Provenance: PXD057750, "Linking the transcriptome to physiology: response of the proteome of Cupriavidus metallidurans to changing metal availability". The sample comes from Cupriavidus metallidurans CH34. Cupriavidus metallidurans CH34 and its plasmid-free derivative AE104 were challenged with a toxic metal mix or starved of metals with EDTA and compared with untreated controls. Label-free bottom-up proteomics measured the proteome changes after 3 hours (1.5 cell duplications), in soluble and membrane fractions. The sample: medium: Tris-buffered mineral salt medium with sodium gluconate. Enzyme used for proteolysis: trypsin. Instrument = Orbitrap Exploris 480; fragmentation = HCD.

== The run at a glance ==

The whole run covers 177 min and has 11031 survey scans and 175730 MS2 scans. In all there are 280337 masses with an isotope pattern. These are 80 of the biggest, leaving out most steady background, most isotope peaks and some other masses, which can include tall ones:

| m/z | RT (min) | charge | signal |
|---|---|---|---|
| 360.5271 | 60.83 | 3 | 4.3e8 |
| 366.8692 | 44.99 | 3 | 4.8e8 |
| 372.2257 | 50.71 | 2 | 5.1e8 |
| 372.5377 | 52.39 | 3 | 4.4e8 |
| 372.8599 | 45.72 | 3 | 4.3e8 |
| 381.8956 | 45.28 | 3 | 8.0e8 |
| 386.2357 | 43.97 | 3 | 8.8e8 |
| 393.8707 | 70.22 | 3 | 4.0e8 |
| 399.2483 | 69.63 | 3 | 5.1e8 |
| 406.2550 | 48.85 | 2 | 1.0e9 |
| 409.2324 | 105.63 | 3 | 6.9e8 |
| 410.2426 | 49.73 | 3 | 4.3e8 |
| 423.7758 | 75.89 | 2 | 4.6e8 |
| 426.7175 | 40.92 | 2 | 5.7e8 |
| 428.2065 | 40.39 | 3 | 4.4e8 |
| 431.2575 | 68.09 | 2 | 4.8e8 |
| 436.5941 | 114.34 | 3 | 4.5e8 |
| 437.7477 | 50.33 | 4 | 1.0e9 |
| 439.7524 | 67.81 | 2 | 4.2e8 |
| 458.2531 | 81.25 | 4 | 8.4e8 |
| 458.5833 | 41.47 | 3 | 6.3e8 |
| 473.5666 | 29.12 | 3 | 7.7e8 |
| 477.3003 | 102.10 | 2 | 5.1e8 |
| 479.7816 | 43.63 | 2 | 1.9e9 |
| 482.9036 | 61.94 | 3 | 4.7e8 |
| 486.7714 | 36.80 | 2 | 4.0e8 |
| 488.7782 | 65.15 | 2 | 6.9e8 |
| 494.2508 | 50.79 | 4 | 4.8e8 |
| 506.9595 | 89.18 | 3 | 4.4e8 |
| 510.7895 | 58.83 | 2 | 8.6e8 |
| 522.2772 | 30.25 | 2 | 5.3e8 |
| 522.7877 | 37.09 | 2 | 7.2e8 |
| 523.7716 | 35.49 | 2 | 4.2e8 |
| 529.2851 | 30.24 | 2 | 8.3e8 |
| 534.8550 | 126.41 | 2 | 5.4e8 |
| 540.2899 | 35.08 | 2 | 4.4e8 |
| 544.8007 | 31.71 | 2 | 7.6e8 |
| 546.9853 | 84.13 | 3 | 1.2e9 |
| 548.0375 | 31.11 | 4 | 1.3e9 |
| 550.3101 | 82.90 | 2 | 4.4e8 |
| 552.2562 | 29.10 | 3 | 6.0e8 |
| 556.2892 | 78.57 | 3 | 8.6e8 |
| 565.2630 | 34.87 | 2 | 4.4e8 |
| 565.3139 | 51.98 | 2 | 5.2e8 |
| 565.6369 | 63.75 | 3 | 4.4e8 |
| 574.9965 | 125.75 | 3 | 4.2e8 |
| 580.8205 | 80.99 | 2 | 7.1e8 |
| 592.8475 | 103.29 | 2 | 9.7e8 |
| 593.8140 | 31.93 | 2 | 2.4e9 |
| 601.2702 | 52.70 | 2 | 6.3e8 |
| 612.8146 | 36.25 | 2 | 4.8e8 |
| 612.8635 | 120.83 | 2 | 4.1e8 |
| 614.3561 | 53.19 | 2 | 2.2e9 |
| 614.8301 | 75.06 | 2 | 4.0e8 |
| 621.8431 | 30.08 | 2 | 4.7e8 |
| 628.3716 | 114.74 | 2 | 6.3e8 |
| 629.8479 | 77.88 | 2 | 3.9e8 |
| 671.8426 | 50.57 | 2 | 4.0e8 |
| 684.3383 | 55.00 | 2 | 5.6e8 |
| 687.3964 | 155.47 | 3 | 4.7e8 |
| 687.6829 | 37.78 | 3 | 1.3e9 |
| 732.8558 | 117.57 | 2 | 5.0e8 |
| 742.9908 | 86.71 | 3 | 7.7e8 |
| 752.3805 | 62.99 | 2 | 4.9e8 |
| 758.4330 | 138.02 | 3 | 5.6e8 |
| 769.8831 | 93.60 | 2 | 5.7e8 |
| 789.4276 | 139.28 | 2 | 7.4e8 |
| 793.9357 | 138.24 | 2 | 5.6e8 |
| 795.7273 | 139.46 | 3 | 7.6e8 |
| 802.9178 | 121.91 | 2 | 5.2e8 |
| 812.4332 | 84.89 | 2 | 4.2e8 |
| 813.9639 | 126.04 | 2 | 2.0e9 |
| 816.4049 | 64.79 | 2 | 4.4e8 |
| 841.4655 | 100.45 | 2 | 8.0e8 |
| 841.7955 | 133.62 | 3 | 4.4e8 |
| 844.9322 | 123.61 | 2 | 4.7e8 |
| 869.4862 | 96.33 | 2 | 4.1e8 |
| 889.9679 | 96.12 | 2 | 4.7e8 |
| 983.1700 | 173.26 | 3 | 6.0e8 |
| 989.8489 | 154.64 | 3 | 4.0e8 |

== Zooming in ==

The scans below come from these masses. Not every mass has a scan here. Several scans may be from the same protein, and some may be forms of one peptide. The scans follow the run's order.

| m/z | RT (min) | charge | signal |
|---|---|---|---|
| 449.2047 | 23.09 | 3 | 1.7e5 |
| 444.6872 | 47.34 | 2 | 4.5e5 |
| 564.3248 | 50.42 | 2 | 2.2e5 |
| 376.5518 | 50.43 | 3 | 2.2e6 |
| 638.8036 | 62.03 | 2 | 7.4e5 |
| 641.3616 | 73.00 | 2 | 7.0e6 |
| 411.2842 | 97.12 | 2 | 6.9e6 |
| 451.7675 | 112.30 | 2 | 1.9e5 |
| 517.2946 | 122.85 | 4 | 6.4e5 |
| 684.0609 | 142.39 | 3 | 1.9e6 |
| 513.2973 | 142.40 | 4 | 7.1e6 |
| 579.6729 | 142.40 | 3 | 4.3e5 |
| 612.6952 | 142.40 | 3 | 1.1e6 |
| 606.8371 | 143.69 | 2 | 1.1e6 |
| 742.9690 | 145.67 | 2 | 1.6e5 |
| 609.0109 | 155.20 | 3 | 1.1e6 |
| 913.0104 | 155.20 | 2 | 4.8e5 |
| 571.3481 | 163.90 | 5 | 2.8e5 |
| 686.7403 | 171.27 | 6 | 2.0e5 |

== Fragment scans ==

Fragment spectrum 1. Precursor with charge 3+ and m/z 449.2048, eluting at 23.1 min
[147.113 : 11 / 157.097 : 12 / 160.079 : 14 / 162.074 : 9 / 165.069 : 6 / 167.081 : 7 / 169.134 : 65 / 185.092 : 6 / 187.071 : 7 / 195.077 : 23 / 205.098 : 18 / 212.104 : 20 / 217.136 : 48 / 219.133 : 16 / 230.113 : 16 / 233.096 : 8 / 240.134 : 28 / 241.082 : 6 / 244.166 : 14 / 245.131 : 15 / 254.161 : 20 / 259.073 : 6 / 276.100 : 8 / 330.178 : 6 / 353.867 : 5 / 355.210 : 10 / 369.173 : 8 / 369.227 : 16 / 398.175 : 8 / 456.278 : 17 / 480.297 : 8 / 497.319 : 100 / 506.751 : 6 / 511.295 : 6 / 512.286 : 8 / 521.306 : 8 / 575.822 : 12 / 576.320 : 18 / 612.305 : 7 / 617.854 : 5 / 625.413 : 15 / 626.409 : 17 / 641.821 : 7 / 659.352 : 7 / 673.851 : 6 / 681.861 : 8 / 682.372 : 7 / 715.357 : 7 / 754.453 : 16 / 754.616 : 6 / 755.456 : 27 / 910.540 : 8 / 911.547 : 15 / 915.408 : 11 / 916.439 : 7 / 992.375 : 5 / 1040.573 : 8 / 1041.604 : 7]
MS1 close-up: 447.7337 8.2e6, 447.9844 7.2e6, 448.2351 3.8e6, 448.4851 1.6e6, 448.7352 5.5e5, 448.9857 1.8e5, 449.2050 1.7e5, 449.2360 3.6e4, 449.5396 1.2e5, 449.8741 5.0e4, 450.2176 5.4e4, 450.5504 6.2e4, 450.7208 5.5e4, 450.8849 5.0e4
Ion assignments: {"y1 +K": 147.113, "y3 +HA": 355.210, "y6 +AAD": 612.305, "y9 +SSE": 915.408, "b2 +FG": 205.098}
Assignment: FGEPSSEAADHAK [50%]; or something else [50%]

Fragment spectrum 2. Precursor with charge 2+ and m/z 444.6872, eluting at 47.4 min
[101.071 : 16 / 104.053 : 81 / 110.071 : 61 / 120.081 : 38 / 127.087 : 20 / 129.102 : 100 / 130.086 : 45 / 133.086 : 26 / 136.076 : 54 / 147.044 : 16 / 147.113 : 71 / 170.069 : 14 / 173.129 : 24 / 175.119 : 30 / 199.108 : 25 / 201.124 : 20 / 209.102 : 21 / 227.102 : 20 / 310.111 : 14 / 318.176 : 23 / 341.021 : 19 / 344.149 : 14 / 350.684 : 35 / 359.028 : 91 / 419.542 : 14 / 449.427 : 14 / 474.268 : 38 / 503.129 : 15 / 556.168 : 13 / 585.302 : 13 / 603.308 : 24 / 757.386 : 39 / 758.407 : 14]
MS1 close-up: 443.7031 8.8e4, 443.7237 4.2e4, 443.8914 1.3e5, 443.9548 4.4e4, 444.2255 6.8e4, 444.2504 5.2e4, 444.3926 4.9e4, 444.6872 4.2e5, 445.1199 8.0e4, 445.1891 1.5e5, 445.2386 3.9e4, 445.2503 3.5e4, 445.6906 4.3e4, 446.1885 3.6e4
Ion assignments: nothing assigned
Assignment: no confident match

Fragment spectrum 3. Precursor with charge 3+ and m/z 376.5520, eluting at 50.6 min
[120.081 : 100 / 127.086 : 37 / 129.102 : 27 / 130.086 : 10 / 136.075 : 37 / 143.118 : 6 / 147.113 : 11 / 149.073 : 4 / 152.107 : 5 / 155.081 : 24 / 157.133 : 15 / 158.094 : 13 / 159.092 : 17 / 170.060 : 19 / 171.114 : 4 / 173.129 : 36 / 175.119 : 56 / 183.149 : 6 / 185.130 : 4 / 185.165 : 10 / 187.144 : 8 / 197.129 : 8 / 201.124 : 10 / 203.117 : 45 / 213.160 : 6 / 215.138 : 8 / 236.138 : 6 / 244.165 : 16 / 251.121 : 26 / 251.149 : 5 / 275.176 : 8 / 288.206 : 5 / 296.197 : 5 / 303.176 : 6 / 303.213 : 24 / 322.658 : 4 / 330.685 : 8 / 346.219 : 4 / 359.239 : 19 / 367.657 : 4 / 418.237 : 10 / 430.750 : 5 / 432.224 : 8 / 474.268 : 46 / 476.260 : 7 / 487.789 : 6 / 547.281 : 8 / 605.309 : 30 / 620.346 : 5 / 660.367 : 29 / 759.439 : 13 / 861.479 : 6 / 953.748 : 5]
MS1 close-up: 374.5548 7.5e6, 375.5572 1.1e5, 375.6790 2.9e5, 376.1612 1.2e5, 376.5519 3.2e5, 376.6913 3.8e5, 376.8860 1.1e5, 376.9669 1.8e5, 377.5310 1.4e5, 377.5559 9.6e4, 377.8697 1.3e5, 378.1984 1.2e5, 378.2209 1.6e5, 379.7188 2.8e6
Ion assignments: {"y1 +R": 175.119, "y2 +K": 303.213, "y3 +D": 418.237, "y4 +E": 547.281, "y5 +L": 660.367, "y5^2+": 330.685, "y6 +V": 759.439, "y7^2+ +T": 430.750, "b2 +GP": 155.081, "y1-NH3": 158.094, "a2": 127.086}
Assignment: GPLTVLEDKR [99%]

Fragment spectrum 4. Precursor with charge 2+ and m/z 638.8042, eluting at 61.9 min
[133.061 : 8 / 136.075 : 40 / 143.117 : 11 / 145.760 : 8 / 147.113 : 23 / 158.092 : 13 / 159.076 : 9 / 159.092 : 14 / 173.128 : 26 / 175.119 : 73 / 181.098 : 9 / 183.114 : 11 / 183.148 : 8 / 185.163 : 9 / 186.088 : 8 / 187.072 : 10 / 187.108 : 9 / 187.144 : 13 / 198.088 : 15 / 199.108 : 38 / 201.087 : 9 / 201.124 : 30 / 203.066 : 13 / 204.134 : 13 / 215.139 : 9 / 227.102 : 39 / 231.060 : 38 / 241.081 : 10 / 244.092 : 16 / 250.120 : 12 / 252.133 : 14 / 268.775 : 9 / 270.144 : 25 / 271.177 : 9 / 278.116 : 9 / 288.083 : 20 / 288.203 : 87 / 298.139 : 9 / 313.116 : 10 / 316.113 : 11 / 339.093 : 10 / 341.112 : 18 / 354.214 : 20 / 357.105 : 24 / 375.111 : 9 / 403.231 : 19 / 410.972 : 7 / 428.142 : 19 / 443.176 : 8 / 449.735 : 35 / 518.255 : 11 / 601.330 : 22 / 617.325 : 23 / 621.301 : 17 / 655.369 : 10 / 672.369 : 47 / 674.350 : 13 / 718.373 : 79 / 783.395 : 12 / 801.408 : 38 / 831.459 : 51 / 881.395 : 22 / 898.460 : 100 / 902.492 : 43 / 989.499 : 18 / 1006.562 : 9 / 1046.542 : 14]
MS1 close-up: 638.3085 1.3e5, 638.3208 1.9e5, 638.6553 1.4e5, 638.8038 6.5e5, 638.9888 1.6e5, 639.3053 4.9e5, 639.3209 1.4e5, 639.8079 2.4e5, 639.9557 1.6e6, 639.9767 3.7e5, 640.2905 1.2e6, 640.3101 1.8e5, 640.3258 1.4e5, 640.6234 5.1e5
Ion assignments: {"y1 +R": 175.119, "y2 +L": 288.203, "y3 +D": 403.231, "y4 +D": 518.255, "y5 +V": 617.325, "y6 +T": 718.373, "y7 +I": 831.459, "y8 +A": 902.492, "y10 +GS": 1046.542, "b2 +DD": 231.060, "b3 +G": 288.083, "b4 +S": 375.111, "y1-NH3": 158.092, "y2-NH3": 271.177, "b4-H2O": 357.105, "b5-H2O": 428.142, "a2": 203.066}
Assignment: DDGSAITVDDLR [99%]

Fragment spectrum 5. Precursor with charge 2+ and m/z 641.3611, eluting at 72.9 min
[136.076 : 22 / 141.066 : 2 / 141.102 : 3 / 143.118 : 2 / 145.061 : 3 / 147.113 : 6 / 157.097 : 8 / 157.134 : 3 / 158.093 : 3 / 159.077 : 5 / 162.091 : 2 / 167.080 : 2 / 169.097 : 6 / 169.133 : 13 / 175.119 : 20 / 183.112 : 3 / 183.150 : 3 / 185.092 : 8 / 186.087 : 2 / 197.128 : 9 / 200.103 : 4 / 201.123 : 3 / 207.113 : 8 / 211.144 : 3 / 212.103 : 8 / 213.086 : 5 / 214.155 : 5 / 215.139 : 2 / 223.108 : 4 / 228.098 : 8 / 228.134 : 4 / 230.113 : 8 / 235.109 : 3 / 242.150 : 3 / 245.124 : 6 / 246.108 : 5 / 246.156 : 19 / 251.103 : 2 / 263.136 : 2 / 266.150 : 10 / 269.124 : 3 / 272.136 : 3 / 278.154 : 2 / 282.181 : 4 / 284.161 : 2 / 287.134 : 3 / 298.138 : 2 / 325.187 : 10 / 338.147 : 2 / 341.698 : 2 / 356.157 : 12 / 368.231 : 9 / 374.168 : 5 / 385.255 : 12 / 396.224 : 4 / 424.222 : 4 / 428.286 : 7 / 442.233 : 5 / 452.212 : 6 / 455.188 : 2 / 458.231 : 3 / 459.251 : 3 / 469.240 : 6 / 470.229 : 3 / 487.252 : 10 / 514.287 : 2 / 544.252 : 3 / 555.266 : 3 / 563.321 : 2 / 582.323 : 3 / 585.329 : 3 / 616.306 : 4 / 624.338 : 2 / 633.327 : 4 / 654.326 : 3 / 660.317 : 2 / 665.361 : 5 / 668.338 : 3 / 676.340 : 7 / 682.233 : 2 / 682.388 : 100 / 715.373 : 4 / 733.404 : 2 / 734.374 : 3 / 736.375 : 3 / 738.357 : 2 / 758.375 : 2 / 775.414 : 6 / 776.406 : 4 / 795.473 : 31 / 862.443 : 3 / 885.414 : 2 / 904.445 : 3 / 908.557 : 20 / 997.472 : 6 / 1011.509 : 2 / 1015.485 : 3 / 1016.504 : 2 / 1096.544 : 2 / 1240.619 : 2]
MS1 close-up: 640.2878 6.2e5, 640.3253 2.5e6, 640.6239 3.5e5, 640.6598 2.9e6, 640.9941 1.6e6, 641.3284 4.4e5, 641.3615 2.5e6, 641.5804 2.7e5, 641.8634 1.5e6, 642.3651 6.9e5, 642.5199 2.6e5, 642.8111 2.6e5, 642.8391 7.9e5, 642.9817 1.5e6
Ion assignments: {"y1 +R": 175.119, "y3 +PI": 385.255, "y6 +PAE": 682.388, "y6^2+": 341.698, "y7 +L": 795.473, "y8 +L": 908.557, "b2 +SG": 145.061, "b3 +T": 246.108, "b4 +Q": 374.168, "b5 +L": 487.252, "y1-NH3": 158.093, "y3-NH3": 368.231, "y6-NH3": 665.361, "b3-H2O": 228.098, "b4-H2O": 356.157, "b5-H2O": 469.240, "b5-NH3": 470.229, "b6-H2O": 582.323, "internal-GT-H2O": 141.066, "internal-PA-CO": 141.102, "internal-GT": 159.077, "internal-PA": 169.097, "internal-LP-CO": 183.150, "internal-LP": 211.144, "internal-TQ-H2O": 212.103, "internal-QL-CO": 214.155, "internal-TQ": 230.113, "internal-QL": 242.150, "internal-GTQ-H2O": 269.124, "internal-LPA": 282.181, "internal-GTQ": 287.134, "internal-PAE": 298.138}
Assignment: SGTQLLPAEPIR [99%]

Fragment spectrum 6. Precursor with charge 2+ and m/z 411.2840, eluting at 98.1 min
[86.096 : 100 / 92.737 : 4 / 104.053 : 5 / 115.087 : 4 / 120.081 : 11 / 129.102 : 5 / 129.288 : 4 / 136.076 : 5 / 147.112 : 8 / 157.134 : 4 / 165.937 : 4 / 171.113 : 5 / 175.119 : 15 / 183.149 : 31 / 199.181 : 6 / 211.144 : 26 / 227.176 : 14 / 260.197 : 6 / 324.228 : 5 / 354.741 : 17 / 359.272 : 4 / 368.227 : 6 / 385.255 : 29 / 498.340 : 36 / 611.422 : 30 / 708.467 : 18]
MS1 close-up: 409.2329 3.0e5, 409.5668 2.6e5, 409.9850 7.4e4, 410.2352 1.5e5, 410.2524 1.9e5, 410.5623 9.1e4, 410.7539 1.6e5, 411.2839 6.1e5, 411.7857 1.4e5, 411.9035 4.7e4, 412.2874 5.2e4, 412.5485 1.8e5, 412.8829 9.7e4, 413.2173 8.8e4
Ion assignments: {"y1 +R": 175.119, "y3 +PL": 385.255, "y4 +L": 498.340, "y5 +L": 611.422, "y6^2+ +P": 354.741, "b2 +LP": 211.144, "b3 +L": 324.228, "y3-NH3": 368.227, "a2": 183.149, "internal-LL-CO": 199.181, "internal-LL": 227.176, "immonium L/I": 86.096}
Assignment: LPLLPLR [99%]

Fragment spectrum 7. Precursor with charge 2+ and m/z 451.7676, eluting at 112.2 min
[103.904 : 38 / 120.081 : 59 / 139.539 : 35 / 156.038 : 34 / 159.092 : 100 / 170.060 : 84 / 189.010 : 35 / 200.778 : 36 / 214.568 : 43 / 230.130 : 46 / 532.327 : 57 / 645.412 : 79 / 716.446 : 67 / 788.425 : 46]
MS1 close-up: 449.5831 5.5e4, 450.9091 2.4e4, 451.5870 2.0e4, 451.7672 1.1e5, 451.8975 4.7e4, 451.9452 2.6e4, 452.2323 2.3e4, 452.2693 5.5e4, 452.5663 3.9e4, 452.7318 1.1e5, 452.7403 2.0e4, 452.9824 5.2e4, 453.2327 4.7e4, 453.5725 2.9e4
Ion assignments: {"y4": 532.327, "y5 +I": 645.412, "y6 +A": 716.446, "a2": 230.130, "immonium W": 159.092}
Assignment: WAILLMR [99%]

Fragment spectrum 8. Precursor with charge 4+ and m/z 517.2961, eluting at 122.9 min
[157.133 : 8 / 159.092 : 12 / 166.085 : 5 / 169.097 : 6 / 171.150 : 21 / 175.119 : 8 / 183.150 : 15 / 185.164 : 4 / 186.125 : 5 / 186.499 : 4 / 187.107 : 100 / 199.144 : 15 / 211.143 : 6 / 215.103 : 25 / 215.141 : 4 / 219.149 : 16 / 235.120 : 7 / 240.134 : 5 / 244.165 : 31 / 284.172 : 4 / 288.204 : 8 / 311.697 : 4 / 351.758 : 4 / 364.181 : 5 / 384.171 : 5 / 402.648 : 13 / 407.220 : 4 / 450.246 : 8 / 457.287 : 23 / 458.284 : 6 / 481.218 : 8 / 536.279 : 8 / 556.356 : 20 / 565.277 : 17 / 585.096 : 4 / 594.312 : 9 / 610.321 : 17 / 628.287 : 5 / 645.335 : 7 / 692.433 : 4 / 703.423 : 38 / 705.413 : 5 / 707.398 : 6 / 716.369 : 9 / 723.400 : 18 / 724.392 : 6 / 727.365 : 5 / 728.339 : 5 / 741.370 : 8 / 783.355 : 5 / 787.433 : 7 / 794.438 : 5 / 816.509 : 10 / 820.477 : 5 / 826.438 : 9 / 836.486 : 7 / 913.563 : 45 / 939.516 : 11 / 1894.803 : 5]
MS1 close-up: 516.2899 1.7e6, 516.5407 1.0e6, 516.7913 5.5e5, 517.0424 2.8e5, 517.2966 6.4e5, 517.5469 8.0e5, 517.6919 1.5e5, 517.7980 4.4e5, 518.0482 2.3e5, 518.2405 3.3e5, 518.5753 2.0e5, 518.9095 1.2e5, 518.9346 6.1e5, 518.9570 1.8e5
Ion assignments: {"y2 +PK": 244.165, "y4 +GR": 457.287, "y5 +V": 556.356, "y5^3+": 186.125, "y6 +F": 703.423, "y7 +L": 816.509, "y8 +P": 913.563, "y12^2+": 705.413, "b2 +DV": 215.103, "a2": 187.107, "internal-VV-CO": 171.150, "internal-IP-CO": 183.150, "internal-VV": 199.144, "internal-IP": 211.143, "internal-PH": 235.120, "internal-HM(ox)V": 384.171}
Assignment: DVVVFPHM(ox)VIPLFVGRPK [90%]

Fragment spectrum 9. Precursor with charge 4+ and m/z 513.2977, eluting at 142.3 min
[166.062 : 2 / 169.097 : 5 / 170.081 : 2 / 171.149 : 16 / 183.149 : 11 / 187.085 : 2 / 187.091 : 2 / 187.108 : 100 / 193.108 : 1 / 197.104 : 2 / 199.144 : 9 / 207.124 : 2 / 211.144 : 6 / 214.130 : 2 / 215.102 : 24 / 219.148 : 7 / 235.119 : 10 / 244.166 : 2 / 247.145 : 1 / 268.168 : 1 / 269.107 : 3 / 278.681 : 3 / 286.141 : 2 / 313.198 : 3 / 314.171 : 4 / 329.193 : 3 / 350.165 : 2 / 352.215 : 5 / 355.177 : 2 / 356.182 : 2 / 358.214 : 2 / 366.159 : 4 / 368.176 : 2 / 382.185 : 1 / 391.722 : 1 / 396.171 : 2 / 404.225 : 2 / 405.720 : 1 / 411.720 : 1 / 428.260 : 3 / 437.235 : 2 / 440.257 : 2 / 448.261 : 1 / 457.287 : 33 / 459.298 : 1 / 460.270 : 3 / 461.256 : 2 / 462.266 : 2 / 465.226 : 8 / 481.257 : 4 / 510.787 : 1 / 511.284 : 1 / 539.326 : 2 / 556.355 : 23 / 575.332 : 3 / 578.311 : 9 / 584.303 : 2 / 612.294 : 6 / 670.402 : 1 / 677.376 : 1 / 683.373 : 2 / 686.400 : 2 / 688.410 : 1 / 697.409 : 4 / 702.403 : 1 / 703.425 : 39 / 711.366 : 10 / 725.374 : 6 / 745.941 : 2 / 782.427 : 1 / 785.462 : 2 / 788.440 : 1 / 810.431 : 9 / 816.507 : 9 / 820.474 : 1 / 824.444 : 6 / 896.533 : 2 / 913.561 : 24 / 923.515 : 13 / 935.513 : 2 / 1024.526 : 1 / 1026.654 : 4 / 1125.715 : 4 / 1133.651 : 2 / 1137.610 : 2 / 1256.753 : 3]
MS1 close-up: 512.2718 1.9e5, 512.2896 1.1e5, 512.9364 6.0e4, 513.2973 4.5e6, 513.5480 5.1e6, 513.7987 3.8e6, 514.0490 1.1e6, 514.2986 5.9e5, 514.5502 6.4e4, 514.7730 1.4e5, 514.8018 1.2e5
Against scan 8, this peptide measures about 15.99 Da lighter. Recurring here: that scan's b2, y2, y4, y5, y6, y7 and y8. Shifted by that mass, divided by the ion's charge: scan 8's y12^2+ to 697.409.
Ion assignments: {"y2 +PK": 244.166, "y4 +GR": 457.287, "y5 +V": 556.355, "y5^2+": 278.681, "y6 +F": 703.425, "y6^2+": 352.215, "y7 +L": 816.507, "y8 +P": 913.561, "y9 +I": 1026.654, "y10 +V": 1125.715, "y11 +M": 1256.753, "y12^2+ +H": 697.409, "y13^2+ +P": 745.941, "b2 +DV": 215.102, "b3 +V": 314.171, "b9": 1024.526, "b10 +I": 1137.610, "y4-NH3": 440.257, "y5-NH3": 539.326, "y6-NH3": 686.400, "y8-NH3": 896.533, "b14-H2O^2+": 788.440, "a2": 187.108, "internal-VV-CO": 171.149, "internal-IP-CO": 183.149, "internal-VV": 199.144, "internal-PH-CO": 207.124, "internal-IP": 211.144, "internal-GR": 214.130, "internal-VF-CO": 219.148, "internal-PH": 235.119, "internal-VF": 247.145, "internal-HM": 269.107, "internal-VGR": 313.198, "internal-PLF": 358.214, "internal-PHM": 366.159, "internal-HMV": 368.176, "internal-FPH": 382.185, "internal-FVGR": 460.270, "internal-PHMV": 465.226, "internal-VFPH": 481.257, "internal-PHMVI": 578.311, "internal-PLFVGR": 670.402}
Assignment: DVVVFPHMVIPLFVGRPK [99%]

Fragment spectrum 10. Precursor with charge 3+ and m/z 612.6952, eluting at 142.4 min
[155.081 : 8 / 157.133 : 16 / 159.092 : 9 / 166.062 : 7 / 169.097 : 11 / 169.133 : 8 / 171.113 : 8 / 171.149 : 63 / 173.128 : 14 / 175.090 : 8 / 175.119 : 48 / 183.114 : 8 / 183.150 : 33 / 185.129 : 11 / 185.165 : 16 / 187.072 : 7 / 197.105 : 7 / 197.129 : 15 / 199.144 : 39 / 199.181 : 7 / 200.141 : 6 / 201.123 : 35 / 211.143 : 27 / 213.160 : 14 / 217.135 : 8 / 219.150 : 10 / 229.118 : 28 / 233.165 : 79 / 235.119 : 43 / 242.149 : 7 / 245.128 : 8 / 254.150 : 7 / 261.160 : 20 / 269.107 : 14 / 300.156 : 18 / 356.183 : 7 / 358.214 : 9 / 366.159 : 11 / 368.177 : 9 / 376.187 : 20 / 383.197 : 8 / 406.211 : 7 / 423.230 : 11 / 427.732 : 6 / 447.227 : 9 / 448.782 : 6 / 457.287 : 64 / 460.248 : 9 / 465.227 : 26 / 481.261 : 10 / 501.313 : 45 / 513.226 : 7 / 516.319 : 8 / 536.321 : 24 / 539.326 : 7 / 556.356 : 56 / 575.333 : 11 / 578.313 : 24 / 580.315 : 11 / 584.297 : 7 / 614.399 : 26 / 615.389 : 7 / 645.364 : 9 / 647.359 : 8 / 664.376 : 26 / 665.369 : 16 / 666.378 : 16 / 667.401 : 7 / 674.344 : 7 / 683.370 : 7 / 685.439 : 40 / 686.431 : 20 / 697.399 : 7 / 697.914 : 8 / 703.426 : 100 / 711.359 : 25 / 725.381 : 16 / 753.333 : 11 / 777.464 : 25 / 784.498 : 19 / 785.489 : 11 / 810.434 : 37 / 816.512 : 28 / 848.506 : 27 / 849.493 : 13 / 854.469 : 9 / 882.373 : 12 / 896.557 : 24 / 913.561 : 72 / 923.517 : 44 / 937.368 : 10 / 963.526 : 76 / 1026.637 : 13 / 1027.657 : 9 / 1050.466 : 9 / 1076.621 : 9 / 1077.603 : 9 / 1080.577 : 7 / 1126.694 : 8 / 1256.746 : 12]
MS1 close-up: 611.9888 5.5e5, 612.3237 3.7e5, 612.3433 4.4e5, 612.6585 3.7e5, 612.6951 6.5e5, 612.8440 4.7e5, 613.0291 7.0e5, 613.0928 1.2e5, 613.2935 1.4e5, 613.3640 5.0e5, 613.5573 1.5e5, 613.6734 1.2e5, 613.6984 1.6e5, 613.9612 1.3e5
Compared with scan 9, this peptide measures about 214.10 Da lighter. The two peak together, so the shorter may have broken off the longer in the ion source. Recurring here: that scan's y4, y5, y6, y7, y8, y9, y11 and y12^2+. Shifted by that mass: that scan's b9 to 810.434 (b7 here), b10 to 923.517 (b8 here).
Ion assignments: {"y4": 457.287, "y5 +V": 556.356, "y6 +F": 703.426, "y7 +L": 816.512, "y8 +P": 913.561, "y9 +I": 1026.637, "y11 +MV": 1256.746, "y12^2+ +H": 697.399, "b2 +VV": 199.144, "b5 +FPH": 580.315, "b6 +M": 711.359, "b6^2+": 356.183, "b7 +V": 810.434, "b8 +I": 923.517, "y5-NH3": 539.326, "a2": 171.149, "a6": 683.370, "internal-PLF": 358.214, "internal-PHM": 366.159, "internal-HMV": 368.177, "internal-PHMV": 465.227, "internal-HMVI": 481.261, "internal-FPHM": 513.226, "internal-PHMVI": 578.313}
Assignment: VVFPHMVIPLFVGRPK [99%]

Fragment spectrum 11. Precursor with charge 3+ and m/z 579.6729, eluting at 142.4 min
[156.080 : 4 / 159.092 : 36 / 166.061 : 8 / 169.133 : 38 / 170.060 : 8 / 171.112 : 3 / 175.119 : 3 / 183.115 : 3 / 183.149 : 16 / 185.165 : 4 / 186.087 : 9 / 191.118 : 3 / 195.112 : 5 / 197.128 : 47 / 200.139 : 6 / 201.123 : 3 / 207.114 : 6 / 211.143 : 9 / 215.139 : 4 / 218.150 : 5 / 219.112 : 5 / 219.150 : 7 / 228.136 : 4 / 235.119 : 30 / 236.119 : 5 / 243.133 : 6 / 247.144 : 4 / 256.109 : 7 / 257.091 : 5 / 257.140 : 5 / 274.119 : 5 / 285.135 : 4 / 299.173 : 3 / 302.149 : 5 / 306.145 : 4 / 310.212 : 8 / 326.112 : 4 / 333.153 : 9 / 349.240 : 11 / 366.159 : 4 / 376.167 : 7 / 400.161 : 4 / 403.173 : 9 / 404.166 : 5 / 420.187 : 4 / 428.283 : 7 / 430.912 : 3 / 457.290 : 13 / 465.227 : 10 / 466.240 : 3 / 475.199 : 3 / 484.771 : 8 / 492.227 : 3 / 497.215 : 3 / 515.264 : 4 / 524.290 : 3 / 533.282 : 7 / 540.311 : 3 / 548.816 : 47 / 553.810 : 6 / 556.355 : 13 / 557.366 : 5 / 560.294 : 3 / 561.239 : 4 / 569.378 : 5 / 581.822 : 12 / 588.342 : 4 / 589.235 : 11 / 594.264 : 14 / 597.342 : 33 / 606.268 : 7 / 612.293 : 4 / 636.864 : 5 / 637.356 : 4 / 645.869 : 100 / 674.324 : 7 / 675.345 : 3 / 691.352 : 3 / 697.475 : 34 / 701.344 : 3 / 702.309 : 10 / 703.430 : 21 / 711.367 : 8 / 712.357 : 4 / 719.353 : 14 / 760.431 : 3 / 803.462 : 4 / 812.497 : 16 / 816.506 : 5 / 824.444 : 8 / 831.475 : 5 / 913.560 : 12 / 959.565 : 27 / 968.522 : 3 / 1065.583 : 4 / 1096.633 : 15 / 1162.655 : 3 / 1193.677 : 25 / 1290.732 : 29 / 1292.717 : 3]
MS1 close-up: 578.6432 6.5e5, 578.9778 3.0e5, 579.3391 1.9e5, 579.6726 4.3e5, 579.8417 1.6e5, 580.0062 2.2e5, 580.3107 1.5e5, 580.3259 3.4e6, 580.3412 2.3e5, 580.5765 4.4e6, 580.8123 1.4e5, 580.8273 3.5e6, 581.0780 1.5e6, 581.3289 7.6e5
Against scan 10, the neutral mass is about 99.07 Da lighter. The two peak together, so the shorter may have broken off the longer in the ion source. Recurring here: scan 10's y4, y5, y6, y7 and y8. Moved by the same mass: that scan's b6 to 612.293 (b5 here), b7 to 711.367 (b6 here), b8 to 824.444 (b7 here).
Ion assignments: {"y4": 457.290, "y5 +V": 556.355, "y6 +F": 703.430, "y7 +L": 816.506, "y8 +P": 913.560, "b2 +VF": 247.144, "b5 +PHM": 612.293, "b6 +V": 711.367, "b7 +I": 824.444, "a2": 219.150}
Assignment: VFPHMVIPLFVGRPK [80%]; or something else [20%]

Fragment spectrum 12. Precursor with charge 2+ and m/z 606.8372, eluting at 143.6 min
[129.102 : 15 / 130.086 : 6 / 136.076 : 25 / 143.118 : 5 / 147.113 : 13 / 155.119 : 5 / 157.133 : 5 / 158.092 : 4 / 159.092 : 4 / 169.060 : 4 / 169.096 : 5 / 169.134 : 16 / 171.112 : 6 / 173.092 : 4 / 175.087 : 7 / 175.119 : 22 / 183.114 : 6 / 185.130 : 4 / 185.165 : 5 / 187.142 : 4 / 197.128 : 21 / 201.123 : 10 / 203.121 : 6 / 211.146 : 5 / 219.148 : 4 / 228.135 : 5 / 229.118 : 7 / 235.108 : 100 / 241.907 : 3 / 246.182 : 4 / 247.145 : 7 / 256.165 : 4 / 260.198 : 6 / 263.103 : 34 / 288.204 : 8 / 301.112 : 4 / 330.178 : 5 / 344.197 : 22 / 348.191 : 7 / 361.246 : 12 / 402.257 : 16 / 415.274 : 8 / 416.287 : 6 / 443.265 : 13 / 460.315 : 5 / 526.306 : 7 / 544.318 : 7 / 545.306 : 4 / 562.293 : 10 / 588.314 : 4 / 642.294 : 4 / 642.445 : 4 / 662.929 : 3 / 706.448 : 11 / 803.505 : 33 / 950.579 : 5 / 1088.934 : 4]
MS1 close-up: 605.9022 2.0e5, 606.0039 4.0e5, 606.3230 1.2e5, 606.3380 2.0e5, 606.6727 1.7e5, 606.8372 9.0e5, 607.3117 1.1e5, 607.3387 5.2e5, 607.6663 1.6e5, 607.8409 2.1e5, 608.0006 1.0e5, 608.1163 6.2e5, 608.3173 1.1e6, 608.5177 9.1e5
Ion assignments: {"y1 +K": 147.113, "y2 +L": 260.198, "y3 +T": 361.246, "y4 +V": 460.315, "y6 +VF": 706.448, "y7 +P": 803.505, "y7^2+": 402.257, "y8 +F": 950.579, "b2 +DF": 263.103, "y1-H2O": 129.102, "y1-NH3": 130.086, "a2": 235.108, "internal-PV-CO": 169.134, "internal-VT-H2O": 183.114, "internal-PV": 197.128, "internal-VT": 201.123, "internal-VF-CO": 219.148, "internal-VF": 247.145, "internal-FPV": 344.197, "internal-FVT": 348.191, "internal-PVFV": 443.265, "internal-PVFVT": 544.318}
Assignment: DFFPVFVTLK [99%]

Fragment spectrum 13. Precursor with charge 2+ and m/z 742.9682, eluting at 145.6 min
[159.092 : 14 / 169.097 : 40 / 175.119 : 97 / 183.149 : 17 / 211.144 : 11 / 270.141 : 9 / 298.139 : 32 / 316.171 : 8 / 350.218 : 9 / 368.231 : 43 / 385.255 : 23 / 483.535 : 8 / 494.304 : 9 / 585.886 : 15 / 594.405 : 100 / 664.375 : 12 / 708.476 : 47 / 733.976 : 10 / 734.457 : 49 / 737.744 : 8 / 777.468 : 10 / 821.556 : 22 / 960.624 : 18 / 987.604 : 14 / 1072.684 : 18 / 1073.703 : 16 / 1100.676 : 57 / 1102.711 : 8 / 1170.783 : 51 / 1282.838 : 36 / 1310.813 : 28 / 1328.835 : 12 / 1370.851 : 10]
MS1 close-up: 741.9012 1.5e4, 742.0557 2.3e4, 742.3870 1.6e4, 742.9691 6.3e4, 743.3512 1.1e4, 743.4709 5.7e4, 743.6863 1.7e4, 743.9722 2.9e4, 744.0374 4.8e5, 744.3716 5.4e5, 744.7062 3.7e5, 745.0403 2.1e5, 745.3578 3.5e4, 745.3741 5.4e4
Compared with scan 6, this peptide measures about 663.37 Da heavier. Shared peaks include that scan's y1 and y3. Moved by the same mass: scan 6's b3 to 987.604 (b9 here).
Ion assignments: {"y1 +R": 175.119, "y3 +PL": 385.255, "y6 +PLL": 708.476, "y7 +L": 821.556, "y10^2+ +PIR": 594.405, "b2 +PA": 169.097, "b3 +E": 298.139, "b6 +PIR": 664.375, "b7 +L": 777.468, "b9 +PL": 987.604, "b9^2+": 494.304, "b10 +L": 1100.676, "b12 +PL": 1310.813, "y3-NH3": 368.231, "y8-NH3": 960.624, "y9-NH3": 1073.703, "y10-NH3": 1170.783, "y10-NH3^2+": 585.886, "y12-NH3": 1370.851, "a3": 270.141, "a10": 1072.684, "precursor-H2O^2+": 733.976, "precursor-NH3^2+": 734.457, "internal-PI-CO": 183.149, "internal-PI": 211.144}
Assignment: PAEPIRLPLLPLR [99%]

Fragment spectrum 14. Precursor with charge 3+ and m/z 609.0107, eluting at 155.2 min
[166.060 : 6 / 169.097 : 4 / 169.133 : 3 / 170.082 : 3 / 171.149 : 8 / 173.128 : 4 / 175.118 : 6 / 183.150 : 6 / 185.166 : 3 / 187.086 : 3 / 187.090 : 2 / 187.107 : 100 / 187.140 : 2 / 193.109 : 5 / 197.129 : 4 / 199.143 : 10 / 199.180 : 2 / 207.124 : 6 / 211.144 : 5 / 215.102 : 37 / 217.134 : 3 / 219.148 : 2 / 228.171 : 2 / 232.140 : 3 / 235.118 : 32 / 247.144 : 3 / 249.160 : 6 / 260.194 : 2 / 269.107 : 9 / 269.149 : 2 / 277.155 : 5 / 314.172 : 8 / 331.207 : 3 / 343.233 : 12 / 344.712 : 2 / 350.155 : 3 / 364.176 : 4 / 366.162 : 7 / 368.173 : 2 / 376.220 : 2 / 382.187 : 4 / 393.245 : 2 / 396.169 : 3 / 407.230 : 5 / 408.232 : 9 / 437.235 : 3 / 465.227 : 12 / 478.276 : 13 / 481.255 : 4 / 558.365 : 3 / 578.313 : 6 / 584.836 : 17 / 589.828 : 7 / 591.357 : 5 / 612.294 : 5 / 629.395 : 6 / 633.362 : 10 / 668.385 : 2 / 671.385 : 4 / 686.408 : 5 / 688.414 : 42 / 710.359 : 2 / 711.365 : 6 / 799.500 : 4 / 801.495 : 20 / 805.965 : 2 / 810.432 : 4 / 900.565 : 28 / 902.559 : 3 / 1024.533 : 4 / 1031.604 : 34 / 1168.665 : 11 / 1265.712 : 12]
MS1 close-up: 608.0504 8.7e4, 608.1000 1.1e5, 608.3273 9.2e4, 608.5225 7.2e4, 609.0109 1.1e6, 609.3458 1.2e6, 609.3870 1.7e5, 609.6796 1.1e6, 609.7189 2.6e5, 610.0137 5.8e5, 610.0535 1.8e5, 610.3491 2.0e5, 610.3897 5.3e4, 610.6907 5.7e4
Against scan 9, the neutral mass is about 225.15 Da lighter. Shared peaks include scan 9's b2, b3 and b9. Shifted by that mass: scan 9's y4 to 232.140 (y2 here), y5 to 331.207 (y3 here), y6 to 478.276 (y4 here), y7 to 591.357 (y5 here), y8 to 688.414 (y6 here).
Ion assignments: {"y1 +R": 175.118, "y2 +G": 232.140, "y3 +V": 331.207, "y4 +F": 478.276, "y5 +L": 591.357, "y6 +P": 688.414, "y6^2+": 344.712, "y7 +I": 801.495, "y8 +V": 900.565, "y9 +M": 1031.604, "y10 +H": 1168.665, "y10^2+": 584.836, "y11 +P": 1265.712, "y11^2+": 633.362, "y14^2+ +VVF": 805.965, "b2 +DV": 215.102, "b3 +V": 314.172, "b9": 1024.533, "y6-NH3": 671.385, "a2": 187.107, "internal-VV-CO": 171.149, "internal-IP-CO": 183.150, "internal-VV": 199.143, "internal-PH-CO": 207.124, "internal-IP": 211.144, "internal-VF-CO": 219.148, "internal-PH": 235.118, "internal-VF": 247.144, "internal-HM": 269.107, "internal-HMV": 368.173, "internal-FPH": 382.187, "internal-PHMV": 465.227, "internal-VFPH": 481.255, "internal-PHMVI": 578.313}
Assignment: DVVVFPHMVIPLFVGR [99%]

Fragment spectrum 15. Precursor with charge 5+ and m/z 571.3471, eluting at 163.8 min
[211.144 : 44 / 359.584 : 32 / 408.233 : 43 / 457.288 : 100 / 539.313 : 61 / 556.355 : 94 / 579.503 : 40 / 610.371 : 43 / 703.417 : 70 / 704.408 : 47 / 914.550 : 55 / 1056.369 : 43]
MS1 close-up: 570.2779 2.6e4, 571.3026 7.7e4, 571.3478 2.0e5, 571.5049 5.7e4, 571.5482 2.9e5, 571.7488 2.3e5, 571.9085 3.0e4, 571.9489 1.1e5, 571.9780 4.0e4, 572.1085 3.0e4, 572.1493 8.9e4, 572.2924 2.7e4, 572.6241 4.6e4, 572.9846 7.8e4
Against scan 9, this peptide measures about 802.54 Da heavier. Recurring here: scan 9's y4, y5 and y6.
Ion assignments: {"y4": 457.288, "y5 +V": 556.355, "y6 +F": 703.417, "b2 +LP": 211.144}
Assignment: LPLLPLRDVVVFPHMVIPLFVGRPK [60%]; or something else [40%]

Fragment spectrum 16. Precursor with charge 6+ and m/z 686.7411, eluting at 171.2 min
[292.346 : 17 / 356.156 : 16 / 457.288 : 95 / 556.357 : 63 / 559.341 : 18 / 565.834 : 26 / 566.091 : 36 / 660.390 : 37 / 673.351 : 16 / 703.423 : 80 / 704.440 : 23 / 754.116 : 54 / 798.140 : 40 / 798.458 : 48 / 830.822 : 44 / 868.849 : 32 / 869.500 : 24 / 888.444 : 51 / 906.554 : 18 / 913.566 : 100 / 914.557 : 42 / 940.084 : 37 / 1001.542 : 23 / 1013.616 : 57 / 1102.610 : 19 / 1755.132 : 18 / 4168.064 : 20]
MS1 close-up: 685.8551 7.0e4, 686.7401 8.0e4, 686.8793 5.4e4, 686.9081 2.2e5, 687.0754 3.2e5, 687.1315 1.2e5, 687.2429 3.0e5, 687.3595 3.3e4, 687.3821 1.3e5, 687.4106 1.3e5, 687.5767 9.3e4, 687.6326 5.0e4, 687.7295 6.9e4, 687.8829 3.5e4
Against scan 9, the neutral mass is about 2065.24 Da heavier. Recurring here: scan 9's y4, y5, y6 and y8.
Ion assignments: {"y4": 457.288, "y5 +V": 556.357, "y6 +F": 703.423, "y8 +PL": 913.566, "b4-H2O": 356.156}
Assignment: SGTQLLPAEPIRLPLLPLRDVVVFPHMVIPLFVGRPK [60%]; or something else [40%]

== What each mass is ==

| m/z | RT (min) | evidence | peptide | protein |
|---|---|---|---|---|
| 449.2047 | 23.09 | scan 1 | FGEPSSEAADHAK (uncertain) | Transcriptional regulator, HxlR-type (Q1LID7), if the peptide is right |
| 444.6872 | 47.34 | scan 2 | unlabelled | - |
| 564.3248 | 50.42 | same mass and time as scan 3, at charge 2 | GPLTVLEDKR | Transcriptional regulator, HxlR-type (Q1LID7) |
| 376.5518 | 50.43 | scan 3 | GPLTVLEDKR | Transcriptional regulator, HxlR-type (Q1LID7) |
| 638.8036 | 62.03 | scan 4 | DDGSAITVDDLR | Transcriptional regulator, HxlR-type (Q1LID7) |
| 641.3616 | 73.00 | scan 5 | SGTQLLPAEPIR | lon |
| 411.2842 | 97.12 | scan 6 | LPLLPLR | lon |
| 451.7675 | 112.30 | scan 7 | WAILLMR | Transcriptional regulator, HxlR-type (Q1LID7) |
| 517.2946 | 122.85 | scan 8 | DVVVFPHM(ox)VIPLFVGRPK | lon |
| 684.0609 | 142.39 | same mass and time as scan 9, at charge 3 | DVVVFPHMVIPLFVGRPK | lon |
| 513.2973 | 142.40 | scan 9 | DVVVFPHMVIPLFVGRPK | lon |
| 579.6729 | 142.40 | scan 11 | VFPHMVIPLFVGRPK (uncertain) | lon, if the peptide is right |
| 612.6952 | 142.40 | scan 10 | VVFPHMVIPLFVGRPK | lon |
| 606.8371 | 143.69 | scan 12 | DFFPVFVTLK | Transcriptional regulator, HxlR-type (Q1LID7) |
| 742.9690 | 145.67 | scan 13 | PAEPIRLPLLPLR | lon |
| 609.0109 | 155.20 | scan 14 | DVVVFPHMVIPLFVGR | lon |
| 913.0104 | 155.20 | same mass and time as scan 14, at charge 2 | DVVVFPHMVIPLFVGR | lon |
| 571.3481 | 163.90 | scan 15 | LPLLPLRDVVVFPHMVIPLFVGRPK (uncertain) | lon, if the peptide is right |
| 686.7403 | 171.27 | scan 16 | SGTQLLPAEPIRLPLLPLRDVVVFPHMVIPLFVGRPK (uncertain) | lon, if the peptide is right |

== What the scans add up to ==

- Scans 3, 4, 7 and 12: 4 peptides of Transcriptional regulator, HxlR-type (Rmet_3217, Q1LID7). These scans cover residues 24-30, 88-97, 109-118 and 131-142 of its 170 residues. Scan 1 may belong here too.
- Scans 5, 6, 8, 9, 10, 13 and 14: 6 peptides of Lon protease (lon, Q1LM64). These scans cover residues 2-38 of its 803 residues. Scans 11, 15 and 16 may belong here too.